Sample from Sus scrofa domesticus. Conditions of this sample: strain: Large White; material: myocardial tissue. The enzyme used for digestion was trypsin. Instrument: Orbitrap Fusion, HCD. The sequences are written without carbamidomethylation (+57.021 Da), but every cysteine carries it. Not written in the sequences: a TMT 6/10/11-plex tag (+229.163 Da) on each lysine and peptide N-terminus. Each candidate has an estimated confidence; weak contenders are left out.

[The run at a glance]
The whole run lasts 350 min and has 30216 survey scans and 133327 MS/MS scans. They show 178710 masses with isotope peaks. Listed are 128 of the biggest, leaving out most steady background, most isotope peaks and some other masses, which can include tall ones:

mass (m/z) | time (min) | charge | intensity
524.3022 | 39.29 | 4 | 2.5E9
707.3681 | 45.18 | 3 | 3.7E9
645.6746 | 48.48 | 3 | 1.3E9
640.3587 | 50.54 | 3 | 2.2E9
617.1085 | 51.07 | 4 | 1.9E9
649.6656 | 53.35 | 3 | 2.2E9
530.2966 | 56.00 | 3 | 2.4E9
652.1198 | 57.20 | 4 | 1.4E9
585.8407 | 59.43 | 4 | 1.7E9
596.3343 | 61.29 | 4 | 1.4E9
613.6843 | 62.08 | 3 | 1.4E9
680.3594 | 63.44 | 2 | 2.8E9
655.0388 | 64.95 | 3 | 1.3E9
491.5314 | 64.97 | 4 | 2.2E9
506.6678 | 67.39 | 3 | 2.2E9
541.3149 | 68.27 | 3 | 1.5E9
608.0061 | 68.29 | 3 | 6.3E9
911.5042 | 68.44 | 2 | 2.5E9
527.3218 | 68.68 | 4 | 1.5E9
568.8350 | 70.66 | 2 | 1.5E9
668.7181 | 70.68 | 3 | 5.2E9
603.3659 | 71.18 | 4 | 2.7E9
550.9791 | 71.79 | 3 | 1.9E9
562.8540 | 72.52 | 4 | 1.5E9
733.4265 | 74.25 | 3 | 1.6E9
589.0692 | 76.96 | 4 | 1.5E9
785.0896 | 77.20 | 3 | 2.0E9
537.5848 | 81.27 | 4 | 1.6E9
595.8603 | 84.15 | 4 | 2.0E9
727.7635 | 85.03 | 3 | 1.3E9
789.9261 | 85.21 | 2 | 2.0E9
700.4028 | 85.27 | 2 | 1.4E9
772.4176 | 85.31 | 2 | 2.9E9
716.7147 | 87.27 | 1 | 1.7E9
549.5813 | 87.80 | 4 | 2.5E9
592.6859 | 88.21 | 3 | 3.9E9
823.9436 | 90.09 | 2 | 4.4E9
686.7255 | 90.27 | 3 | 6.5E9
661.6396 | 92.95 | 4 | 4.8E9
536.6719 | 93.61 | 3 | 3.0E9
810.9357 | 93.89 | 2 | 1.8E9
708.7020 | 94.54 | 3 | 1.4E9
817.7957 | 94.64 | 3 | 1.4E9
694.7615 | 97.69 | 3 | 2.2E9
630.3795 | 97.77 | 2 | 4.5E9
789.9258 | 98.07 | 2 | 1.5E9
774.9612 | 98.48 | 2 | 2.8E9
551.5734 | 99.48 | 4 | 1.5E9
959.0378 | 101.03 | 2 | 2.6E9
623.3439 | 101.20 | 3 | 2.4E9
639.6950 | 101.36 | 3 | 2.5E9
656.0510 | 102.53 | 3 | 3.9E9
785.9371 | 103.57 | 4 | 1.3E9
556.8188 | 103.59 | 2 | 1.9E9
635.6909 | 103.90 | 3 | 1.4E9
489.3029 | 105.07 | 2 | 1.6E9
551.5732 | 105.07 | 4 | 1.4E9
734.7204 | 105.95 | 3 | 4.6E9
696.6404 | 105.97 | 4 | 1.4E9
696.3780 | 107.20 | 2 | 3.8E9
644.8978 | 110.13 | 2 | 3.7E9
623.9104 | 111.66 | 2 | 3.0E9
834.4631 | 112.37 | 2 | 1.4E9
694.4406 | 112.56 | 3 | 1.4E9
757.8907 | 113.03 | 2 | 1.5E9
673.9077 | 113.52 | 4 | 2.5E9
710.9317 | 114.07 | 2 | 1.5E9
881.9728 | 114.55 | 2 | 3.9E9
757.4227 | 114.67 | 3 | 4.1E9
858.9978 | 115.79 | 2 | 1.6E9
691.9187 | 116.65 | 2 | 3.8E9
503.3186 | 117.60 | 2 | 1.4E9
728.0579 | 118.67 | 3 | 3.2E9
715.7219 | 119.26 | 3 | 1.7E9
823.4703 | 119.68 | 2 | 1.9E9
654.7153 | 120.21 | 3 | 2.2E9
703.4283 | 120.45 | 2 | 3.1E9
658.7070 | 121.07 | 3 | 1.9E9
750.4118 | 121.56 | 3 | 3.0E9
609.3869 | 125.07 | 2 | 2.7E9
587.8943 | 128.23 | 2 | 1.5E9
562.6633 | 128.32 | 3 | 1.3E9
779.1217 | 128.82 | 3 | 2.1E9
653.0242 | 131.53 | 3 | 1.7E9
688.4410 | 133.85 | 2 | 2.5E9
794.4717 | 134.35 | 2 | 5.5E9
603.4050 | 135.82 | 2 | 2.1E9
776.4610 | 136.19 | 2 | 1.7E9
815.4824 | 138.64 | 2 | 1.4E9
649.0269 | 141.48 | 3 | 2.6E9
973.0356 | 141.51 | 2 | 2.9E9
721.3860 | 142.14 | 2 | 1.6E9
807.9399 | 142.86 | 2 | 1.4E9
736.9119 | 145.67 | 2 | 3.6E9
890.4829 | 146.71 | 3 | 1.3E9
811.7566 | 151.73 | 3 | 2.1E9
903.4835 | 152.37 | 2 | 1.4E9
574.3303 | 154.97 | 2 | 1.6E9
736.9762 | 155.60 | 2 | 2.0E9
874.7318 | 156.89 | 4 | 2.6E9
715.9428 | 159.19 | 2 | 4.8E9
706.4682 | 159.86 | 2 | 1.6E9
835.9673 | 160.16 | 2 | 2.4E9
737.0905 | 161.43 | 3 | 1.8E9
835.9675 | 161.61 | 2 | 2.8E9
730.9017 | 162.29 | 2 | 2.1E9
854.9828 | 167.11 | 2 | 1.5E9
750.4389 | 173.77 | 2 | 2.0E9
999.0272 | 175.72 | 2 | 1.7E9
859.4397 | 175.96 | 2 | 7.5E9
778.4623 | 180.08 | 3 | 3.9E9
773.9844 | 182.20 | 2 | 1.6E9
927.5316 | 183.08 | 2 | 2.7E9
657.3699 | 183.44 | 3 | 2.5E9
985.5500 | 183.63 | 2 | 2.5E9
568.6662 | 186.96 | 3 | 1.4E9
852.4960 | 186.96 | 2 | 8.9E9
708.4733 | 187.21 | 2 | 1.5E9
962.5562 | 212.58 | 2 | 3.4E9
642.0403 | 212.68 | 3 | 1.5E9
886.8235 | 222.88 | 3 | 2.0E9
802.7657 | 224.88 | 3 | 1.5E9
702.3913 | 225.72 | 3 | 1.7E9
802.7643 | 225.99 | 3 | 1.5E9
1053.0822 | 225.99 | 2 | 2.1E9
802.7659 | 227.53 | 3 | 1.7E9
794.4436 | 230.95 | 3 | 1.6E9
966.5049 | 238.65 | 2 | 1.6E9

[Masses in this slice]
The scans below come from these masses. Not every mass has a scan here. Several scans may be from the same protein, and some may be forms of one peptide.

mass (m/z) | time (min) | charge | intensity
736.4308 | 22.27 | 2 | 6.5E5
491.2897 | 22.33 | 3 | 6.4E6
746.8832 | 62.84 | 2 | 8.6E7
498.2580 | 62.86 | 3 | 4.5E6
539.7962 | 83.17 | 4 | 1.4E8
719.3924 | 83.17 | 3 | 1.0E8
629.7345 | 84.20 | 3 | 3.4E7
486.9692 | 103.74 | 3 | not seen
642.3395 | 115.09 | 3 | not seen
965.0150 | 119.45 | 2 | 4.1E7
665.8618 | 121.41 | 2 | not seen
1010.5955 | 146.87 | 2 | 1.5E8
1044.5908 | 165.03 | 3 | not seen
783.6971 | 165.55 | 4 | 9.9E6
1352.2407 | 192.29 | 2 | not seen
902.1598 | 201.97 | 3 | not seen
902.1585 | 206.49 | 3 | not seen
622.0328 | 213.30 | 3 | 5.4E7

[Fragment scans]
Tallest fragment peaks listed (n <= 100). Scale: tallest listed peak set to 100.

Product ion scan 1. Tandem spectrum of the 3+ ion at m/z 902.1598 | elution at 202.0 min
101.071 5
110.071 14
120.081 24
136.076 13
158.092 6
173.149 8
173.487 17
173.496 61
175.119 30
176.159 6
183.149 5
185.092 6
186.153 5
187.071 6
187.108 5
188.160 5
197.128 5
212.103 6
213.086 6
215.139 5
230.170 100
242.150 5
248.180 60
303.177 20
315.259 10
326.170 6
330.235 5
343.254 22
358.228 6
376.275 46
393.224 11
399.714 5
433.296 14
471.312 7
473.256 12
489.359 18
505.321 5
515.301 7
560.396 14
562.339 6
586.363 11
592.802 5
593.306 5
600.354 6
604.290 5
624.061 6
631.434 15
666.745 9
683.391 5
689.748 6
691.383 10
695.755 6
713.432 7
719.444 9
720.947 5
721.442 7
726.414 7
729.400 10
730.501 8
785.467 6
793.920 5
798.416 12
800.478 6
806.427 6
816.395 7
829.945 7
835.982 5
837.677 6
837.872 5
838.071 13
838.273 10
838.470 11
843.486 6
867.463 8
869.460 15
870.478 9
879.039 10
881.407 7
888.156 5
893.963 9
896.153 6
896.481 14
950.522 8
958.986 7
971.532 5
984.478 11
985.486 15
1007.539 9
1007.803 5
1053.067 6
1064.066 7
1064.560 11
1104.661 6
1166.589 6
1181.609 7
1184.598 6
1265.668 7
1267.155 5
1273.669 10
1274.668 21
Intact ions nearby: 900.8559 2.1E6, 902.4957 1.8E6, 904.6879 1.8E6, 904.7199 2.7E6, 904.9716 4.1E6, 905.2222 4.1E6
Putative peptide: LQEEIQLKEEAEN[Deamidated]NLAAFR
How sure: likely, 70%
Competing matches: LQEEIQ[Deamidated]LKEEAENNLAAFR (long shot, 15%); LQEEIQLKEEAENNLAAFR picked at isotope +1 (long shot, 10%)
Source protein: Desmin (DES, P02540)
Marked peaks, assuming the first:
101.071,imm. Q
120.081,imm. F
158.092,y1-17
175.119,y1
230.170,whole tag
315.259,a1
343.254,b1
393.224,y3
471.312,b2
600.354,b3
691.383,y6
720.947,b8^2
721.442,b8^2 13C
729.400,b4
785.467,b9^2
896.153,parent-18^3
896.481,parent-17^3
1007.539,b13^2
1053.067,y16^2
1064.560,b14^2
1181.609,y18^2
1265.668,b18^2

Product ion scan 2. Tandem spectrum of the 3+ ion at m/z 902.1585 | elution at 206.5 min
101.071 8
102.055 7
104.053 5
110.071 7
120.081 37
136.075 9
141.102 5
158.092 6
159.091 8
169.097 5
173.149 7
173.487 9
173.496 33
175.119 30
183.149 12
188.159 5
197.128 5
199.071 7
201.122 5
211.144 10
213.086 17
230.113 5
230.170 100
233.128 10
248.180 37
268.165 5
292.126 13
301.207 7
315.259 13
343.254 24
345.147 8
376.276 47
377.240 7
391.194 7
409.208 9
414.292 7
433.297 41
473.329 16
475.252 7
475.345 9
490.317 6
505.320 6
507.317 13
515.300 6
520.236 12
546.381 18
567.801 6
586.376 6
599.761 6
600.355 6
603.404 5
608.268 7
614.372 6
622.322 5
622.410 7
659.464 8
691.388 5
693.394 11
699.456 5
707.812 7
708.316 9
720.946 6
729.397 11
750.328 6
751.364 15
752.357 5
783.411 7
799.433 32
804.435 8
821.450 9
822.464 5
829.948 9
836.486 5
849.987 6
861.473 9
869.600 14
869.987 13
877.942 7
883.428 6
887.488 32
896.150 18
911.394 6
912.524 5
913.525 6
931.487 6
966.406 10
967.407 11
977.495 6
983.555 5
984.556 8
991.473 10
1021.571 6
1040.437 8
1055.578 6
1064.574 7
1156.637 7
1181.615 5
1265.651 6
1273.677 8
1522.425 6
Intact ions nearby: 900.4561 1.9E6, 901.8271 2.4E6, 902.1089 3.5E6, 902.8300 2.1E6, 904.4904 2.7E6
Putative peptide: LQEEIQLKEEAEN[Deamidated]NLAAFR
How sure: long shot, 35%
Competing matches: LQEEIQLKEEAENNLAAFR picked at isotope +1 (long shot, 10%)
Source protein: Desmin (DES, P02540), if the peptide is right
Marked peaks, assuming the first:
101.071,imm. Q
102.055,imm. E
120.081,imm. F
158.092,y1-17
175.119,y1
230.170,whole tag
315.259,a1
343.254,b1
600.355,b3
691.388,y6
720.946,b8^2
729.397,b4
849.987,b10^2
896.150,parent-18^3
1181.615,y18^2

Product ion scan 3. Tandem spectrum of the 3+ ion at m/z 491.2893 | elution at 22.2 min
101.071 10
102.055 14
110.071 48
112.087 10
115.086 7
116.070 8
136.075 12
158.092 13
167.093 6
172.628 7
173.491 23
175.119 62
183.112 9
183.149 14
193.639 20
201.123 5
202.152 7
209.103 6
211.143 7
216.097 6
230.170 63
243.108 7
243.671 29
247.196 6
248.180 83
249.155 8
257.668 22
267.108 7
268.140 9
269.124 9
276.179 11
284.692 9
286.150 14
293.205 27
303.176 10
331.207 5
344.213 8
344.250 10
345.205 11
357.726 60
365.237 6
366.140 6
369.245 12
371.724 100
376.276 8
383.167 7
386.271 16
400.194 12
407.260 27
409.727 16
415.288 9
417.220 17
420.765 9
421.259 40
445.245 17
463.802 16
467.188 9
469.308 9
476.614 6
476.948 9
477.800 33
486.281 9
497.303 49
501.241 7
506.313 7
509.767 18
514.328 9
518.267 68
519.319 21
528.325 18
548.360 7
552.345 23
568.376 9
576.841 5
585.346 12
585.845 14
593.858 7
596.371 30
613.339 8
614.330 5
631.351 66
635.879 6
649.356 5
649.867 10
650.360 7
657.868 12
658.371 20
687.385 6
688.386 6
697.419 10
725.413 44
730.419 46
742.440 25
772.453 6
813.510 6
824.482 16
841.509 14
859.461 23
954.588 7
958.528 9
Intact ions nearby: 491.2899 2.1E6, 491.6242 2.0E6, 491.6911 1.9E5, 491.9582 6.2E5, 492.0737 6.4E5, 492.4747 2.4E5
Putative peptide: RQVEVLTNQR
How sure: near certain, 99%
Competing matches: n/a
Source protein: Desmin (DES, P02540)
Marked peaks:
101.071,imm. Q
102.055,imm. E
112.087,imm. R-17
158.092,y1-17
175.119,y1
193.639,b1^2
216.097,int TN
230.170,whole tag
243.108,int NQ
249.155,b2-17^2
257.668,b2^2
286.150,y2-17
303.176,y2
371.724,b4^2
386.271,b1
400.194,y3-17
417.220,y3
421.259,b5^2
477.800,b6^2
497.303,b2-17
501.241,y4-17
514.328,b2
518.267,y4
519.319,b7-18^2
528.325,b7^2
585.346,b8^2
585.845,b8^2 13C
596.371,b3-17
613.339,y5-18
614.330,y5-17
631.351,y5
725.413,b4-17
730.419,y6
742.440,b4
813.510,a5
824.482,b5-17
841.509,b5
859.461,y7
954.588,b6
958.528,y8

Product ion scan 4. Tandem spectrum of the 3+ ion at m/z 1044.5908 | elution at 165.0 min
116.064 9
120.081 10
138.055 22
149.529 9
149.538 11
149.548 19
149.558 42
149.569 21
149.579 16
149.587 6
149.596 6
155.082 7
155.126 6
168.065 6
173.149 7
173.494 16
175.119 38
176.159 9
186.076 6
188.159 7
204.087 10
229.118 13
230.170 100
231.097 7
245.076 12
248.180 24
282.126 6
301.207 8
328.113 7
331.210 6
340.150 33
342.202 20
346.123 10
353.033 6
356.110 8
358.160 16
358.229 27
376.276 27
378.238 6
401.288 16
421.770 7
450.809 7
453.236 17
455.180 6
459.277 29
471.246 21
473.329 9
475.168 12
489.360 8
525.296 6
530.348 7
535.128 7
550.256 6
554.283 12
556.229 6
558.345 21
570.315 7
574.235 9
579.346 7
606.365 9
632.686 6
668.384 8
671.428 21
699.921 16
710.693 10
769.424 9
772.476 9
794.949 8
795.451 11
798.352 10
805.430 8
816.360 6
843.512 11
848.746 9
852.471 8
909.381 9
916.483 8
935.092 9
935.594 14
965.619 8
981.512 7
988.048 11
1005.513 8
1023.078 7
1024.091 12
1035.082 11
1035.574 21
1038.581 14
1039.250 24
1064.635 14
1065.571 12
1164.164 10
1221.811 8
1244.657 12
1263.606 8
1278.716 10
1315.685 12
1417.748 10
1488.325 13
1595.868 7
Putative peptide: AKLQEEIQLKEEAENNLAAFR
How sure: very likely, 90%
Competing matches: n/a
Source protein: Desmin (DES, P02540)
Marked peaks:
120.081,imm. F
175.119,y1
230.170,whole tag
301.207,b1
579.346,b6^2
699.921,b8^2
805.430,y7
935.092,b10^2
935.594,b10^2 13C
988.048,y15^2
1005.513,y9
1038.581,parent-18^3
1164.164,b14^2
1263.606,y11

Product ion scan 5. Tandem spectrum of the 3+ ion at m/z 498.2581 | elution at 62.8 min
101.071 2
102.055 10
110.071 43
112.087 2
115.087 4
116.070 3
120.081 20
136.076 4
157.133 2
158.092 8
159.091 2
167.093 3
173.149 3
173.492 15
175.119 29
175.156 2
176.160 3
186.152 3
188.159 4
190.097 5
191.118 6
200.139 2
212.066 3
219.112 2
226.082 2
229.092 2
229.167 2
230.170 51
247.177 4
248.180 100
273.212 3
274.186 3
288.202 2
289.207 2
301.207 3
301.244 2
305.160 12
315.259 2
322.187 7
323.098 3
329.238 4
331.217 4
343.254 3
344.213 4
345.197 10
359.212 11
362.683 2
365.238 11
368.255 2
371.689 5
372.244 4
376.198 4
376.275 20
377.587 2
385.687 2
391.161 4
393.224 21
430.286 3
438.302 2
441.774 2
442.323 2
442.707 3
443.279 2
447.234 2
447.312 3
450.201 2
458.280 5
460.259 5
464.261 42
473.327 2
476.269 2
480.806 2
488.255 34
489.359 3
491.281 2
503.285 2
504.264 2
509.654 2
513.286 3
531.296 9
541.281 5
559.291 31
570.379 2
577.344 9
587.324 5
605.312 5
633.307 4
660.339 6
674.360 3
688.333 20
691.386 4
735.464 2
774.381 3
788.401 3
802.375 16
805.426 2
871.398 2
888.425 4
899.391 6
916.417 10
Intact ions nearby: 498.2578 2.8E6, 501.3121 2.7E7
Putative peptide: EEAENNLAAFR
How sure: near certain, 99%
Competing matches: n/a
Source protein: Desmin (DES, P02540)
Marked peaks:
102.055,imm. E
112.087,imm. R-17
120.081,imm. F
158.092,y1-17
175.119,y1
191.118,int AF-28
219.112,int AF
229.092,int NN
230.170,whole tag
305.160,y2-17
322.187,y2
331.217,a1
359.212,b1
376.198,y3-17
393.224,y3
447.234,y4-17
460.259,a2
464.261,y4
488.255,b2
531.296,a3
541.281,b3-18
559.291,b3
577.344,y5
660.339,a4
674.360,y6-17
688.333,b4
691.386,y6
774.381,a5
788.401,y7-17
802.375,b5
805.426,y7
888.425,a6
899.391,b6-17
916.417,b6

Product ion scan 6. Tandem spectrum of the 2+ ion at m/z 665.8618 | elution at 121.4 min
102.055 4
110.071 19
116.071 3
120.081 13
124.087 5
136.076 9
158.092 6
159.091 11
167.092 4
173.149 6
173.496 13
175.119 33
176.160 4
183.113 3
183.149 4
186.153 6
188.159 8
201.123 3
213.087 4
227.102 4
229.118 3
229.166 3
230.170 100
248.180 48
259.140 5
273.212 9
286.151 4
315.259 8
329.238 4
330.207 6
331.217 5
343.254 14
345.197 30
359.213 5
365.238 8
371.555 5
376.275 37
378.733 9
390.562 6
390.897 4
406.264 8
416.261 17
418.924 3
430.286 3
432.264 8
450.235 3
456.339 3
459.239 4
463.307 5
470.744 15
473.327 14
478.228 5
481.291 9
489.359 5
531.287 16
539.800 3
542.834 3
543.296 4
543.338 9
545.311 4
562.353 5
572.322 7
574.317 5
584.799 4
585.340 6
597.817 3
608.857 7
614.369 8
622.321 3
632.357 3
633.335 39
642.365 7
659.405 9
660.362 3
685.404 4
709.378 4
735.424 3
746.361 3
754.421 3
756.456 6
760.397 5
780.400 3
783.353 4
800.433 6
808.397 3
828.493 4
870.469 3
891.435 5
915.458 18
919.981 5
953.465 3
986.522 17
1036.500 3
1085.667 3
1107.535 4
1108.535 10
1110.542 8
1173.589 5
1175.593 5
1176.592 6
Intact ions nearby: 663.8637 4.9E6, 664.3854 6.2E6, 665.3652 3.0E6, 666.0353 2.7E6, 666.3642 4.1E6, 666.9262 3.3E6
Putative peptide: DNLLDDLQR
How sure: near certain, 99%
Competing matches: n/a
Source protein: Desmin (DES, P02540)
Marked peaks:
158.092,y1-17
175.119,y1
230.170,whole tag
286.151,y2-17
345.197,b1
416.261,y3
459.239,b2
531.287,y4
572.322,b3
685.404,b4
800.433,b5
915.458,b6
986.522,y8

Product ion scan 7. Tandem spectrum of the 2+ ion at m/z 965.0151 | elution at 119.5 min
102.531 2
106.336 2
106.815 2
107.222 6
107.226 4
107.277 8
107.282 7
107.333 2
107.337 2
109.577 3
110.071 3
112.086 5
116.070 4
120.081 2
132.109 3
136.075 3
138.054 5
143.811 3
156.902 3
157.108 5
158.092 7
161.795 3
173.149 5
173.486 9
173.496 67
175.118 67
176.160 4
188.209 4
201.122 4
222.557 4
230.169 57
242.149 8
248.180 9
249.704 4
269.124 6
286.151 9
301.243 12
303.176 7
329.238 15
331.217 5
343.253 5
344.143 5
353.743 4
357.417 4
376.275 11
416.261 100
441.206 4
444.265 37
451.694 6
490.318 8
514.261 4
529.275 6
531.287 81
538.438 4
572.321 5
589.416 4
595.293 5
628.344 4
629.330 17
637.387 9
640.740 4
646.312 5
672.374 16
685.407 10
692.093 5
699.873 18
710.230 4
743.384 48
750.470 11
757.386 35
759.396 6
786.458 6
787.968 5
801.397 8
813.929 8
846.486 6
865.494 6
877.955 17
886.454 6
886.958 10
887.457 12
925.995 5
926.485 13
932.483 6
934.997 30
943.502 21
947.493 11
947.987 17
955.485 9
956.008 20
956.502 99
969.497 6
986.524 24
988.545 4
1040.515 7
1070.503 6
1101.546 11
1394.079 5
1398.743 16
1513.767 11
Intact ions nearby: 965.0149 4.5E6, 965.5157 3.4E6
Compared with scan 6, the neutral mass is about 598.31 Da heavier. Recurring here: that scan's y1, y3, y4 and y8. Shifted by that mass: scan 6's b1 to 943.502 (b6 here), b5 to 1398.743 (b10 here), b6 to 1513.767 (b11 here).
Putative peptide: VDVERDNLLDDLQR
How sure: near certain, 99%
Competing matches: n/a
Source protein: Desmin (DES, P02540)
Marked peaks:
112.086,imm. R-17
157.108,y1-18
158.092,y1-17
175.118,y1
230.169,whole tag
242.149,int LQ
286.151,y2-17
301.243,a1
303.176,y2
329.238,b1
344.143,int DVE
416.261,y3
444.265,b2
514.261,y4-17
529.275,b7^2
531.287,y4
629.330,y10^2
646.312,y5
672.374,b4
699.873,b10^2
743.384,y12^2
757.386,b11^2
759.396,y6
813.929,b12^2
877.955,b13^2
943.502,b6
956.008,parent-18^2
956.502,parent-17^2
969.497,y8-17
986.524,y8
1040.515,b7-17
1101.546,y9
1398.743,b10
1513.767,b11

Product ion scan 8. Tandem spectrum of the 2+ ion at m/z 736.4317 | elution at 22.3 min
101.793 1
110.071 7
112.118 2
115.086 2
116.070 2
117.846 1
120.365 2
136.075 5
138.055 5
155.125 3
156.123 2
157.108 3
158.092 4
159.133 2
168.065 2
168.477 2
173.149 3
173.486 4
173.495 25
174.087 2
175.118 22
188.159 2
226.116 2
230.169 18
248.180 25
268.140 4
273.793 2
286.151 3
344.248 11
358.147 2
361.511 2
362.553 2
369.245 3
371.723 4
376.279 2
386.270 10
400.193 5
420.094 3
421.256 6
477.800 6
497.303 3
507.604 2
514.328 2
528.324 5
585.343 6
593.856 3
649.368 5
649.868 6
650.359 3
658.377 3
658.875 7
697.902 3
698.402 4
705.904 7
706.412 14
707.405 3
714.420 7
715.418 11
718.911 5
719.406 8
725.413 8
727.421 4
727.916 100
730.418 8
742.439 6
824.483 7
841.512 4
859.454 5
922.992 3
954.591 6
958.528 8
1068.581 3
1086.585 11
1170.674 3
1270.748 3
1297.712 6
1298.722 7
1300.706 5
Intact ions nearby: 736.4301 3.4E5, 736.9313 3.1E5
Same neutral mass as scan 3, at another charge and at about the same time. Shared peaks include scan 3's b6, b6^2, b7^2, b8^2, y1, y6, y7 and y8.
Putative peptide: RQVEVLTNQR
How sure: near certain, 99%
Competing matches: n/a
Source protein: Desmin (DES, P02540)
Marked peaks:
157.108,y1-18
158.092,y1-17
175.118,y1
230.169,whole tag
286.151,y2-17
386.270,b1
400.193,y3-17
421.256,b5^2
477.800,b6^2
497.303,b2-17
514.328,b2
528.324,b7^2
585.343,b8^2
649.368,b9^2
649.868,b9^2 13C
725.413,b4-17
727.421,parent-18^2
727.916,parent-17^2
730.418,y6
742.439,b4
824.483,b5-17
841.512,b5
859.454,y7
954.591,b6
958.528,y8
1068.581,y9-18
1086.585,y9

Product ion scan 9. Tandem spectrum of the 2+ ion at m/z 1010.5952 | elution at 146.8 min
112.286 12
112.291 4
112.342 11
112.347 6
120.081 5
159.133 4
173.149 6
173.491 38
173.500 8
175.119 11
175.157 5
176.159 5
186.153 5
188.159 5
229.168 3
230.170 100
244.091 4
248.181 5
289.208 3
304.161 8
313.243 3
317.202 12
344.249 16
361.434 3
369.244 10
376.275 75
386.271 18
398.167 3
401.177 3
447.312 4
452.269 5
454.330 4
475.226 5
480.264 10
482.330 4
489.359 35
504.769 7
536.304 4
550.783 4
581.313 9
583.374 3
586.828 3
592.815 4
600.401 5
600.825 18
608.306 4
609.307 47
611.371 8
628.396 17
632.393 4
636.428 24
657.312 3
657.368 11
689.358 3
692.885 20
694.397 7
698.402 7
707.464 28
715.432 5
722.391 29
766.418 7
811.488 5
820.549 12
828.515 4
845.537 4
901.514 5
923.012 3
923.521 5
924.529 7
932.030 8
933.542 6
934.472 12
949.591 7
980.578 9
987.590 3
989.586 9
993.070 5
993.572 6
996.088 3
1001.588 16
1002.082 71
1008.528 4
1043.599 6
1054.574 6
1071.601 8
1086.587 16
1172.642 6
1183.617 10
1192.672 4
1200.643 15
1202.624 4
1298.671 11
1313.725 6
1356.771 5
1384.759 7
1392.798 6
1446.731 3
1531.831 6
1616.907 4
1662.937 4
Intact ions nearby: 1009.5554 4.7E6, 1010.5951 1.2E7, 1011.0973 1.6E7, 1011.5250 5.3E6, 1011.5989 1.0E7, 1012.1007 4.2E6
Putative peptide: RIESLNEEIAFLK
How sure: near certain, 99%
Competing matches: n/a
Source protein: Desmin (DES, P02540)
Marked peaks:
120.081,imm. F
230.170,whole tag
244.091,int NE
376.275,y1
386.271,b1
482.330,b2-17
489.359,y2
536.304,b7^2
600.401,a3
600.825,b8^2
611.371,b3-17
628.396,b3
636.428,y3
657.368,b9^2
692.885,b10^2
698.402,b4-17
707.464,y4
715.432,b4
766.418,b11^2
811.488,b5-17
820.549,y5
828.515,b5
949.591,y6
1001.588,parent-18^2
1002.082,parent-17^2
1043.599,a7
1054.574,b7-17
1071.601,b7
1172.642,a8
1183.617,b8-17
1192.672,y8
1200.643,b8
1313.725,b9
1356.771,a10
1384.759,b10
1392.798,y10
1531.831,b11
1616.907,y12-18

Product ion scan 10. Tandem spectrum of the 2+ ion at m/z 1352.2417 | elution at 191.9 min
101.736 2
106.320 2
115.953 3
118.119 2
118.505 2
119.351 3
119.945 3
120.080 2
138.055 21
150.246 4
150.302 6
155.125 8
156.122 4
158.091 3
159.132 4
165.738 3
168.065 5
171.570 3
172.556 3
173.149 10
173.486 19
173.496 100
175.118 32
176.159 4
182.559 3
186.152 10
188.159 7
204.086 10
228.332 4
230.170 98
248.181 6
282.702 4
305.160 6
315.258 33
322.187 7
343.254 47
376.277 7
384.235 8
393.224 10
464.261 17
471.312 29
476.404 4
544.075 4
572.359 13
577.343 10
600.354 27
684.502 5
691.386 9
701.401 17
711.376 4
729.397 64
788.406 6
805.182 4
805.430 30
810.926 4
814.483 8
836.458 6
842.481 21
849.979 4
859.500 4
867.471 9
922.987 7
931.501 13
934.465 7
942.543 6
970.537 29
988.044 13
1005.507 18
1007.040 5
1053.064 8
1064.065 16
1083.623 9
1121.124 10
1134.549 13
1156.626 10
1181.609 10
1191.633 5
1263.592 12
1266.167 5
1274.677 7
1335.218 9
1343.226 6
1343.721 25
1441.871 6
Compared with scan 4, the neutral mass is about 428.28 Da lighter. Recurring here: that scan's y1, y7, y9, y11 and y15^2.
Putative peptide: LQEEIQLKEEAENNLAAFR
How sure: near certain, 99%
Competing matches: n/a
Source protein: Desmin (DES, P02540)
Marked peaks:
120.080,imm. F
158.091,y1-17
175.118,y1
230.170,whole tag
305.160,y2-17
315.258,a1
322.187,y2
343.254,b1
393.224,y3
464.261,y4
471.312,b2
572.359,a3
577.343,y5
600.354,b3
691.386,y6
701.401,a4
729.397,b4
788.406,y7-17
805.430,y7
810.926,y12^2
814.483,a5
842.481,b5
849.979,b10^2
867.471,y13^2
922.987,y14-17^2
931.501,y14^2
934.465,y8
942.543,a6
970.537,b6
988.044,y15^2
1005.507,y9
1007.040,b13^2
1064.065,b14^2
1083.623,b7
1134.549,y10
1263.592,y11
1343.226,parent-18^2
1343.721,parent-17^2

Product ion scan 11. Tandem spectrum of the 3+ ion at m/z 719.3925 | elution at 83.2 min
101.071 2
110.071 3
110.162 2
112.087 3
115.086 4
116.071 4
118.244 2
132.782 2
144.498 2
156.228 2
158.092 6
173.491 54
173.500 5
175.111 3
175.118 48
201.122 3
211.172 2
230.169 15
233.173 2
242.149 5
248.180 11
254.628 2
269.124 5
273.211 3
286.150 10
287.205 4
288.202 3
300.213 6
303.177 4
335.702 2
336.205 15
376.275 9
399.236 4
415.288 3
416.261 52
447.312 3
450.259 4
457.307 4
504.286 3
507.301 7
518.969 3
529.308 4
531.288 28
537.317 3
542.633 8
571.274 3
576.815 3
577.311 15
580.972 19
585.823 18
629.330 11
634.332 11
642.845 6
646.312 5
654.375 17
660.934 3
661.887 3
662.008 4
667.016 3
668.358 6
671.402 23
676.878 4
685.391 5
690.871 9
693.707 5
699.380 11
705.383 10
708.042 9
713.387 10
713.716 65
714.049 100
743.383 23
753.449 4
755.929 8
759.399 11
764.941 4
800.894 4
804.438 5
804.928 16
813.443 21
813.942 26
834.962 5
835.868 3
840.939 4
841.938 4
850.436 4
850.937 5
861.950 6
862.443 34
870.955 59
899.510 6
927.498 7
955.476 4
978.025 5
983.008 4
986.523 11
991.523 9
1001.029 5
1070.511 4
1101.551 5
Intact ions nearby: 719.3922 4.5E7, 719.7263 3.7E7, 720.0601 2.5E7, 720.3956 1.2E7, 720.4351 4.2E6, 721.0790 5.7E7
Relative to scan 7, this peptide measures about 227.14 Da heavier. The peaks in common include scan 7's y3, y4, y5, y6, y8, y9, y10^2 and y12^2. Moved by the same mass, divided by the ion's charge: that scan's b2 to 671.402 (b4 here), b4 to 899.510 (b6 here), b7^2 to 642.845 (b9^2 here), b10^2 to 813.443 (b12^2 here), b11^2 to 870.955 (b13^2 here).
Putative peptide: ARVDVERDNLLDDLQR
How sure: near certain, 99%
Competing matches: n/a
Source protein: Desmin (DES, P02540)
Marked peaks:
101.071,imm. Q
112.087,imm. R-17
158.092,y1-17
175.118,y1
230.169,whole tag
242.149,int LQ
273.211,a1
286.150,y2-17
303.177,y2
336.205,b4^2
399.236,y3-17
416.261,y3
450.259,b6^2
457.307,b2
531.288,y4
576.815,b8-18^2
577.311,b8-17^2
585.823,b8^2
629.330,y10^2
634.332,b9-17^2
642.845,b9^2
646.312,y5
654.375,b4-17
671.402,b4
690.871,b10-17^2
699.380,b10^2
713.387,parent-18^3
713.716,parent-17^3
714.049,parent-17^3 13C
743.383,y12^2
753.449,b5-17
755.929,b11^2
759.399,y6
800.894,y13^2
804.438,b12-18^2
804.928,b12-17^2
813.443,b12^2
813.942,b12^2 13C
850.436,y14^2
850.937,y14^2 13C
861.950,b13-18^2
862.443,b13-17^2
870.955,b13^2
899.510,b6
927.498,b14^2
983.008,b15-17^2
986.523,y8
991.523,b15^2
1101.551,y9

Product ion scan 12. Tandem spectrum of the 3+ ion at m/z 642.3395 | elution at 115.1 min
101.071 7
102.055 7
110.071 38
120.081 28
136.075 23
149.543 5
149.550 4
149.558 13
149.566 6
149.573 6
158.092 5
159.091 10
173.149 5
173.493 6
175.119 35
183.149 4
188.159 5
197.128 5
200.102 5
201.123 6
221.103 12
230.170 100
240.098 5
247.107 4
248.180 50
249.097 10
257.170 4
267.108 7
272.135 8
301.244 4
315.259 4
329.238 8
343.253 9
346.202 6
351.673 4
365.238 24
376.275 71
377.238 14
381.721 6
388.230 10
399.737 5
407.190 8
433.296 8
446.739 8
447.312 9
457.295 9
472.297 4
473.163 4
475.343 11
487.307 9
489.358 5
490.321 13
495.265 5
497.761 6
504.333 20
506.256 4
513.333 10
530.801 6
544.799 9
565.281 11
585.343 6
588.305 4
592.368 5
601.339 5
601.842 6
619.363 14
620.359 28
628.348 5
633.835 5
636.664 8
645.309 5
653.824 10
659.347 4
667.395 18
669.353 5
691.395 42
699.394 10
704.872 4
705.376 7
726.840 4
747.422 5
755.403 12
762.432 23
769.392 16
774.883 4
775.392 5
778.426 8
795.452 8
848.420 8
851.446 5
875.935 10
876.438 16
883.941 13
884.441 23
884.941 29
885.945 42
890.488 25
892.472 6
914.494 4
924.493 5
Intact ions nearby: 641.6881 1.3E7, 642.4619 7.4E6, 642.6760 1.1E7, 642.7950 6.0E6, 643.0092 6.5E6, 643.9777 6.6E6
Putative peptide: unknown

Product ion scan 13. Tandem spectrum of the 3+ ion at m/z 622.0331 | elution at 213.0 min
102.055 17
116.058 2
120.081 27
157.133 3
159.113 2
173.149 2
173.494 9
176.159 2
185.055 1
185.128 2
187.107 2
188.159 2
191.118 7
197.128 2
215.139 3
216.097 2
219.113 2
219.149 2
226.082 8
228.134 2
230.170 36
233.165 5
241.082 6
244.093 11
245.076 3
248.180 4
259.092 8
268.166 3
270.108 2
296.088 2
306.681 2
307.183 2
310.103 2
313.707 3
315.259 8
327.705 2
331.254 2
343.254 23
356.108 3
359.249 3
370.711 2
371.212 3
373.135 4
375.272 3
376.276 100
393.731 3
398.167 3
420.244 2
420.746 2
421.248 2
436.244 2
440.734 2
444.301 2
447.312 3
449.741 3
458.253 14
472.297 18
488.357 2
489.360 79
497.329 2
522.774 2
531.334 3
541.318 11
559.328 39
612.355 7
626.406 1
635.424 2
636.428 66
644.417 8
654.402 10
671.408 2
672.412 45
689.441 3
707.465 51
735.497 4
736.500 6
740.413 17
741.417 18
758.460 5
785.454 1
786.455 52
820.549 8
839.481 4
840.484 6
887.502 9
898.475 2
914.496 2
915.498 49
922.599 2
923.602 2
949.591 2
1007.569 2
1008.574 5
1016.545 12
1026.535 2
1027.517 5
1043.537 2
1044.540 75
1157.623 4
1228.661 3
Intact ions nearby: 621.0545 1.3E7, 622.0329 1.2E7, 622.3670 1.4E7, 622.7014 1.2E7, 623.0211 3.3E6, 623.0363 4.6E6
Against scan 9, the neutral mass is about 156.10 Da lighter. Recurring here: that scan's y1, y2, y3, y4, y5 and y6. Shifted by that mass: scan 9's b3 to 472.297 (b2 here), b4 to 559.328 (b3 here), b5 to 672.412 (b4 here), b7 to 915.498 (b6 here), b8 to 1044.540 (b7 here).
Putative peptide: IESLNEEIAFLK
How sure: likely, 65%
Competing matches: IESLNEELAFLK (long shot, 30%)
Mass alone cannot separate the I and L versions.
Source protein: Desmin (DES, P02540)
Marked peaks, assuming the first:
102.055,imm. E
120.081,imm. F
157.133,int IA-28
185.128,int IA
191.118,int AF-28
216.097,int NE-28
219.113,int AF
226.082,int NE-18
228.134,int LN
230.170,whole tag
241.082,int EE-18
244.093,int NE
259.092,int EE
315.259,a1
343.254,b1
359.249,y1-17
373.135,int NEE
376.276,y1
444.301,a2
472.297,b2
489.360,y2
531.334,a3
541.318,b3-18
559.328,b3
636.428,y3
644.417,a4
654.402,b4-18
672.412,b4
707.465,y4
758.460,a5
786.455,b5
820.549,y5
887.502,a6
898.475,b6-17
915.498,b6
949.591,y6
1016.545,a7
1026.535,b7-18
1027.517,b7-17
1044.540,b7
1157.623,b8
1228.661,b9

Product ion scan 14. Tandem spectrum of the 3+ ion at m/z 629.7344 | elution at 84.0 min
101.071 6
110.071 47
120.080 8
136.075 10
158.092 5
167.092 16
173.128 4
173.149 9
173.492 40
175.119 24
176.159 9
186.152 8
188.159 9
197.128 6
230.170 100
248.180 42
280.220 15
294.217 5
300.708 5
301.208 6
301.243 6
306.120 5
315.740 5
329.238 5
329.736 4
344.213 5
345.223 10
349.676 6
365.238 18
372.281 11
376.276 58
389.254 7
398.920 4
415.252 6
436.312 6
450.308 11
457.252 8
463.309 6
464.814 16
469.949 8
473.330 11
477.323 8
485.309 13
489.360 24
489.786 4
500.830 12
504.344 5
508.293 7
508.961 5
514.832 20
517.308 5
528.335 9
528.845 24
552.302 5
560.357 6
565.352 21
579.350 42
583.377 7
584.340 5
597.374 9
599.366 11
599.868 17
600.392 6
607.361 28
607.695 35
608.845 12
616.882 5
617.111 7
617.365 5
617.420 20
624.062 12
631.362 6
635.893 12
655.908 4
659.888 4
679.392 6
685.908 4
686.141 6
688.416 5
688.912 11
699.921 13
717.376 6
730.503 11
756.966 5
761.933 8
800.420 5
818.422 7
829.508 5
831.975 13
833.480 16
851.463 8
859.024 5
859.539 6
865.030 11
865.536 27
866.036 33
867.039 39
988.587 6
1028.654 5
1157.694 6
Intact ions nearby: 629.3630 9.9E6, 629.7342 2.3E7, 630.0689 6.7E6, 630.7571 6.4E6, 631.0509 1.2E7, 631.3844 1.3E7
Relative to scan 4, this peptide measures about 1244.57 Da lighter. Shared peaks include scan 4's b1, b6^2 and b8^2.
Putative peptide: AKLQEEIQLK
How sure: near certain, 99%
Competing matches: n/a
Source protein: Desmin (DES, P02540)
Marked peaks:
101.071,imm. Q
230.170,whole tag
301.208,b1
329.736,b2^2
376.276,y1
450.308,b4^2
489.360,y2
514.832,b5^2
579.350,b6^2
600.392,y3-17
617.420,y3
624.062,parent-17^3
635.893,b7^2
699.921,b8^2
730.503,y4
859.539,y5
988.587,y6
1028.654,b5
1157.694,b6

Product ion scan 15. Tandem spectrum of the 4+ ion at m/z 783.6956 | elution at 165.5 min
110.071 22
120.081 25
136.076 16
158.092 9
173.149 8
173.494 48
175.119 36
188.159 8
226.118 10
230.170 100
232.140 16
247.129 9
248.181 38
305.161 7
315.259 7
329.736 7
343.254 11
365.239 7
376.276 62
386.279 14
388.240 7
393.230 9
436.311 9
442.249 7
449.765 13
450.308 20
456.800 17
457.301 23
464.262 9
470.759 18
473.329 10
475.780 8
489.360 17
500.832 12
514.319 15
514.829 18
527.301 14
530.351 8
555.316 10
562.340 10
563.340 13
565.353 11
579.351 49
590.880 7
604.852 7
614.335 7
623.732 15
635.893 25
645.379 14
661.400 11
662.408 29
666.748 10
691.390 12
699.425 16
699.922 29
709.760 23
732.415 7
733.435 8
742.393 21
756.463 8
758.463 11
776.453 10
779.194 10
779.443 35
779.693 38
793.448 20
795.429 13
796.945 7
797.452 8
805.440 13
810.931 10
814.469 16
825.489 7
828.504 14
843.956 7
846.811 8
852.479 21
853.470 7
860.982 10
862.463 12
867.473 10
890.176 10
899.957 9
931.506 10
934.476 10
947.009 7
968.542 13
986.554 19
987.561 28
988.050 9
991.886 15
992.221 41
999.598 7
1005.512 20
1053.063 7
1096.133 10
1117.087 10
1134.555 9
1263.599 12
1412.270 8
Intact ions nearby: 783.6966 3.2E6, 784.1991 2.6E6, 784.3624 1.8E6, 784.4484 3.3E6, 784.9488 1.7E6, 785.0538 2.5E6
Same neutral mass as scan 4, at another charge and at about the same time. Recurring here: that scan's b6^2, b8^2, y1, y9, y11 and y15^2.
Putative peptide: AKLQEEIQLKEEAENNLAAFR
How sure: near certain, 99%
Competing matches: n/a
Source protein: Desmin (DES, P02540)
Marked peaks:
120.081,imm. F
158.092,y1-17
175.119,y1
230.170,whole tag
305.161,y2-17
329.736,b2^2
386.279,b3^2
450.308,b4^2
464.262,y4
514.829,b5^2
579.351,b6^2
623.732,b10^3
635.893,b7^2
666.748,b11^3
691.390,y6
699.922,b8^2
709.760,b12^3
733.435,b13^3
756.463,b9^2
776.453,b14^3
779.194,parent-18^4
779.443,parent-17^4
779.693,parent-17^4 13C
810.931,y12^2
814.469,b15^3
852.479,b16^3
867.473,y13^2
890.176,b17^3
931.506,y14^2
934.476,y8
986.554,b20^3
988.050,y15^2
1005.512,y9
1117.087,y17^2
1134.555,y10
1263.599,y11

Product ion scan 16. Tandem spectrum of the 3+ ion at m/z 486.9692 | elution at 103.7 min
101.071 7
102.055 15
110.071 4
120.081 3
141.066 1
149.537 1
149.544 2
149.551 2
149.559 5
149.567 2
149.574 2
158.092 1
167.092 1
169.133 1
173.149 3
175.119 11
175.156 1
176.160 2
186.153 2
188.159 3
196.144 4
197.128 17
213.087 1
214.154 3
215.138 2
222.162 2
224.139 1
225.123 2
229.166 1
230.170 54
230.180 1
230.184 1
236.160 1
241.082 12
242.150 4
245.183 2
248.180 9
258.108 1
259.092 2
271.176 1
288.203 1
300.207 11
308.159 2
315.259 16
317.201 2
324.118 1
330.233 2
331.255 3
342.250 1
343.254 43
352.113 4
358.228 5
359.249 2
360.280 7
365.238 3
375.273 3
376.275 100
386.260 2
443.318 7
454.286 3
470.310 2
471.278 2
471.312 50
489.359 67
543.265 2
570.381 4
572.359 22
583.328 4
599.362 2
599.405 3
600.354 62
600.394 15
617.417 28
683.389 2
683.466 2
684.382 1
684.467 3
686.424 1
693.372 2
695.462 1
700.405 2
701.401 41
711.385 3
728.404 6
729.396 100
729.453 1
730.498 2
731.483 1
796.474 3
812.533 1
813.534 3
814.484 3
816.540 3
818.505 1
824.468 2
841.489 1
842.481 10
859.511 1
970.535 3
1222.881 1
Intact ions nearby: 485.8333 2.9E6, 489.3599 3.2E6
Compared with scan 14, the neutral mass is about 428.30 Da lighter. The peaks in common include scan 14's y1, y2, y3 and y4. Moved by the same mass: scan 14's b5 to 600.354 (b3 here), b6 to 729.396 (b4 here).
Putative peptide: LQEEIQLK
How sure: near certain, 99%
Competing matches: n/a
Source protein: Desmin (DES, P02540)
Marked peaks:
101.071,imm. Q
102.055,imm. E
214.154,int IQ-28
230.170,whole tag
241.082,int EE-18
242.150,int IQ
245.183,y2^2
258.108,int QE
259.092,int EE
315.259,a1
343.254,b1
359.249,y1-17
376.275,y1
443.318,a2
454.286,b2-17
471.312,b2
489.359,y2
572.359,a3
583.328,b3-17
599.405,y3-18
600.354,b3
600.394,y3-17
617.417,y3
701.401,a4
711.385,b4-18
729.396,b4
730.498,y4
814.484,a5
824.468,b5-18
842.481,b5
970.535,b6

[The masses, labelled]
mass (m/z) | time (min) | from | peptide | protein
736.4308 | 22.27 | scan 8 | RQVEVLTNQR | DES
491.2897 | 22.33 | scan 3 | RQVEVLTNQR | DES
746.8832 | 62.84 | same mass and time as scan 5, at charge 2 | EEAENNLAAFR | DES
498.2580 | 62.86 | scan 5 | EEAENNLAAFR | DES
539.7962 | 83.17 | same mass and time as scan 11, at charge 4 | ARVDVERDNLLDDLQR | DES
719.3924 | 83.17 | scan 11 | ARVDVERDNLLDDLQR | DES
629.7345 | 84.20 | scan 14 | AKLQEEIQLK | DES
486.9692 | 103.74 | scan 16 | LQEEIQLK | DES
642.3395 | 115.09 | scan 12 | unknown | -
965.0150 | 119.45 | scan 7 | VDVERDNLLDDLQR | DES
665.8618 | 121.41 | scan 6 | DNLLDDLQR | DES
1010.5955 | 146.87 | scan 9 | RIESLNEEIAFLK | DES
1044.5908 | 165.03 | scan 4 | AKLQEEIQLKEEAENNLAAFR | DES
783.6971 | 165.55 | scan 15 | AKLQEEIQLKEEAENNLAAFR | DES
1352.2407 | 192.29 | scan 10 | LQEEIQLKEEAENNLAAFR | DES
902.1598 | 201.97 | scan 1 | LQEEIQLKEEAEN[Deamidated]NLAAFR (modification uncertain) | DES
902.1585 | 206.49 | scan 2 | LQEEIQLKEEAEN[Deamidated]NLAAFR (only a guess) | DES, if the peptide is right
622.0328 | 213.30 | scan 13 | IESLNEEIAFLK (I or L uncertain) | DES

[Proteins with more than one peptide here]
- Scans 1, 3, 4, 5, 6, 7, 8, 9, 10, 11, 13, 14, 15 and 16: 11 peptides of Desmin (DES, P02540). These scans cover residues 165-190, 193-213 and 229-241 of its 471 residues. Scan 2 may belong here too.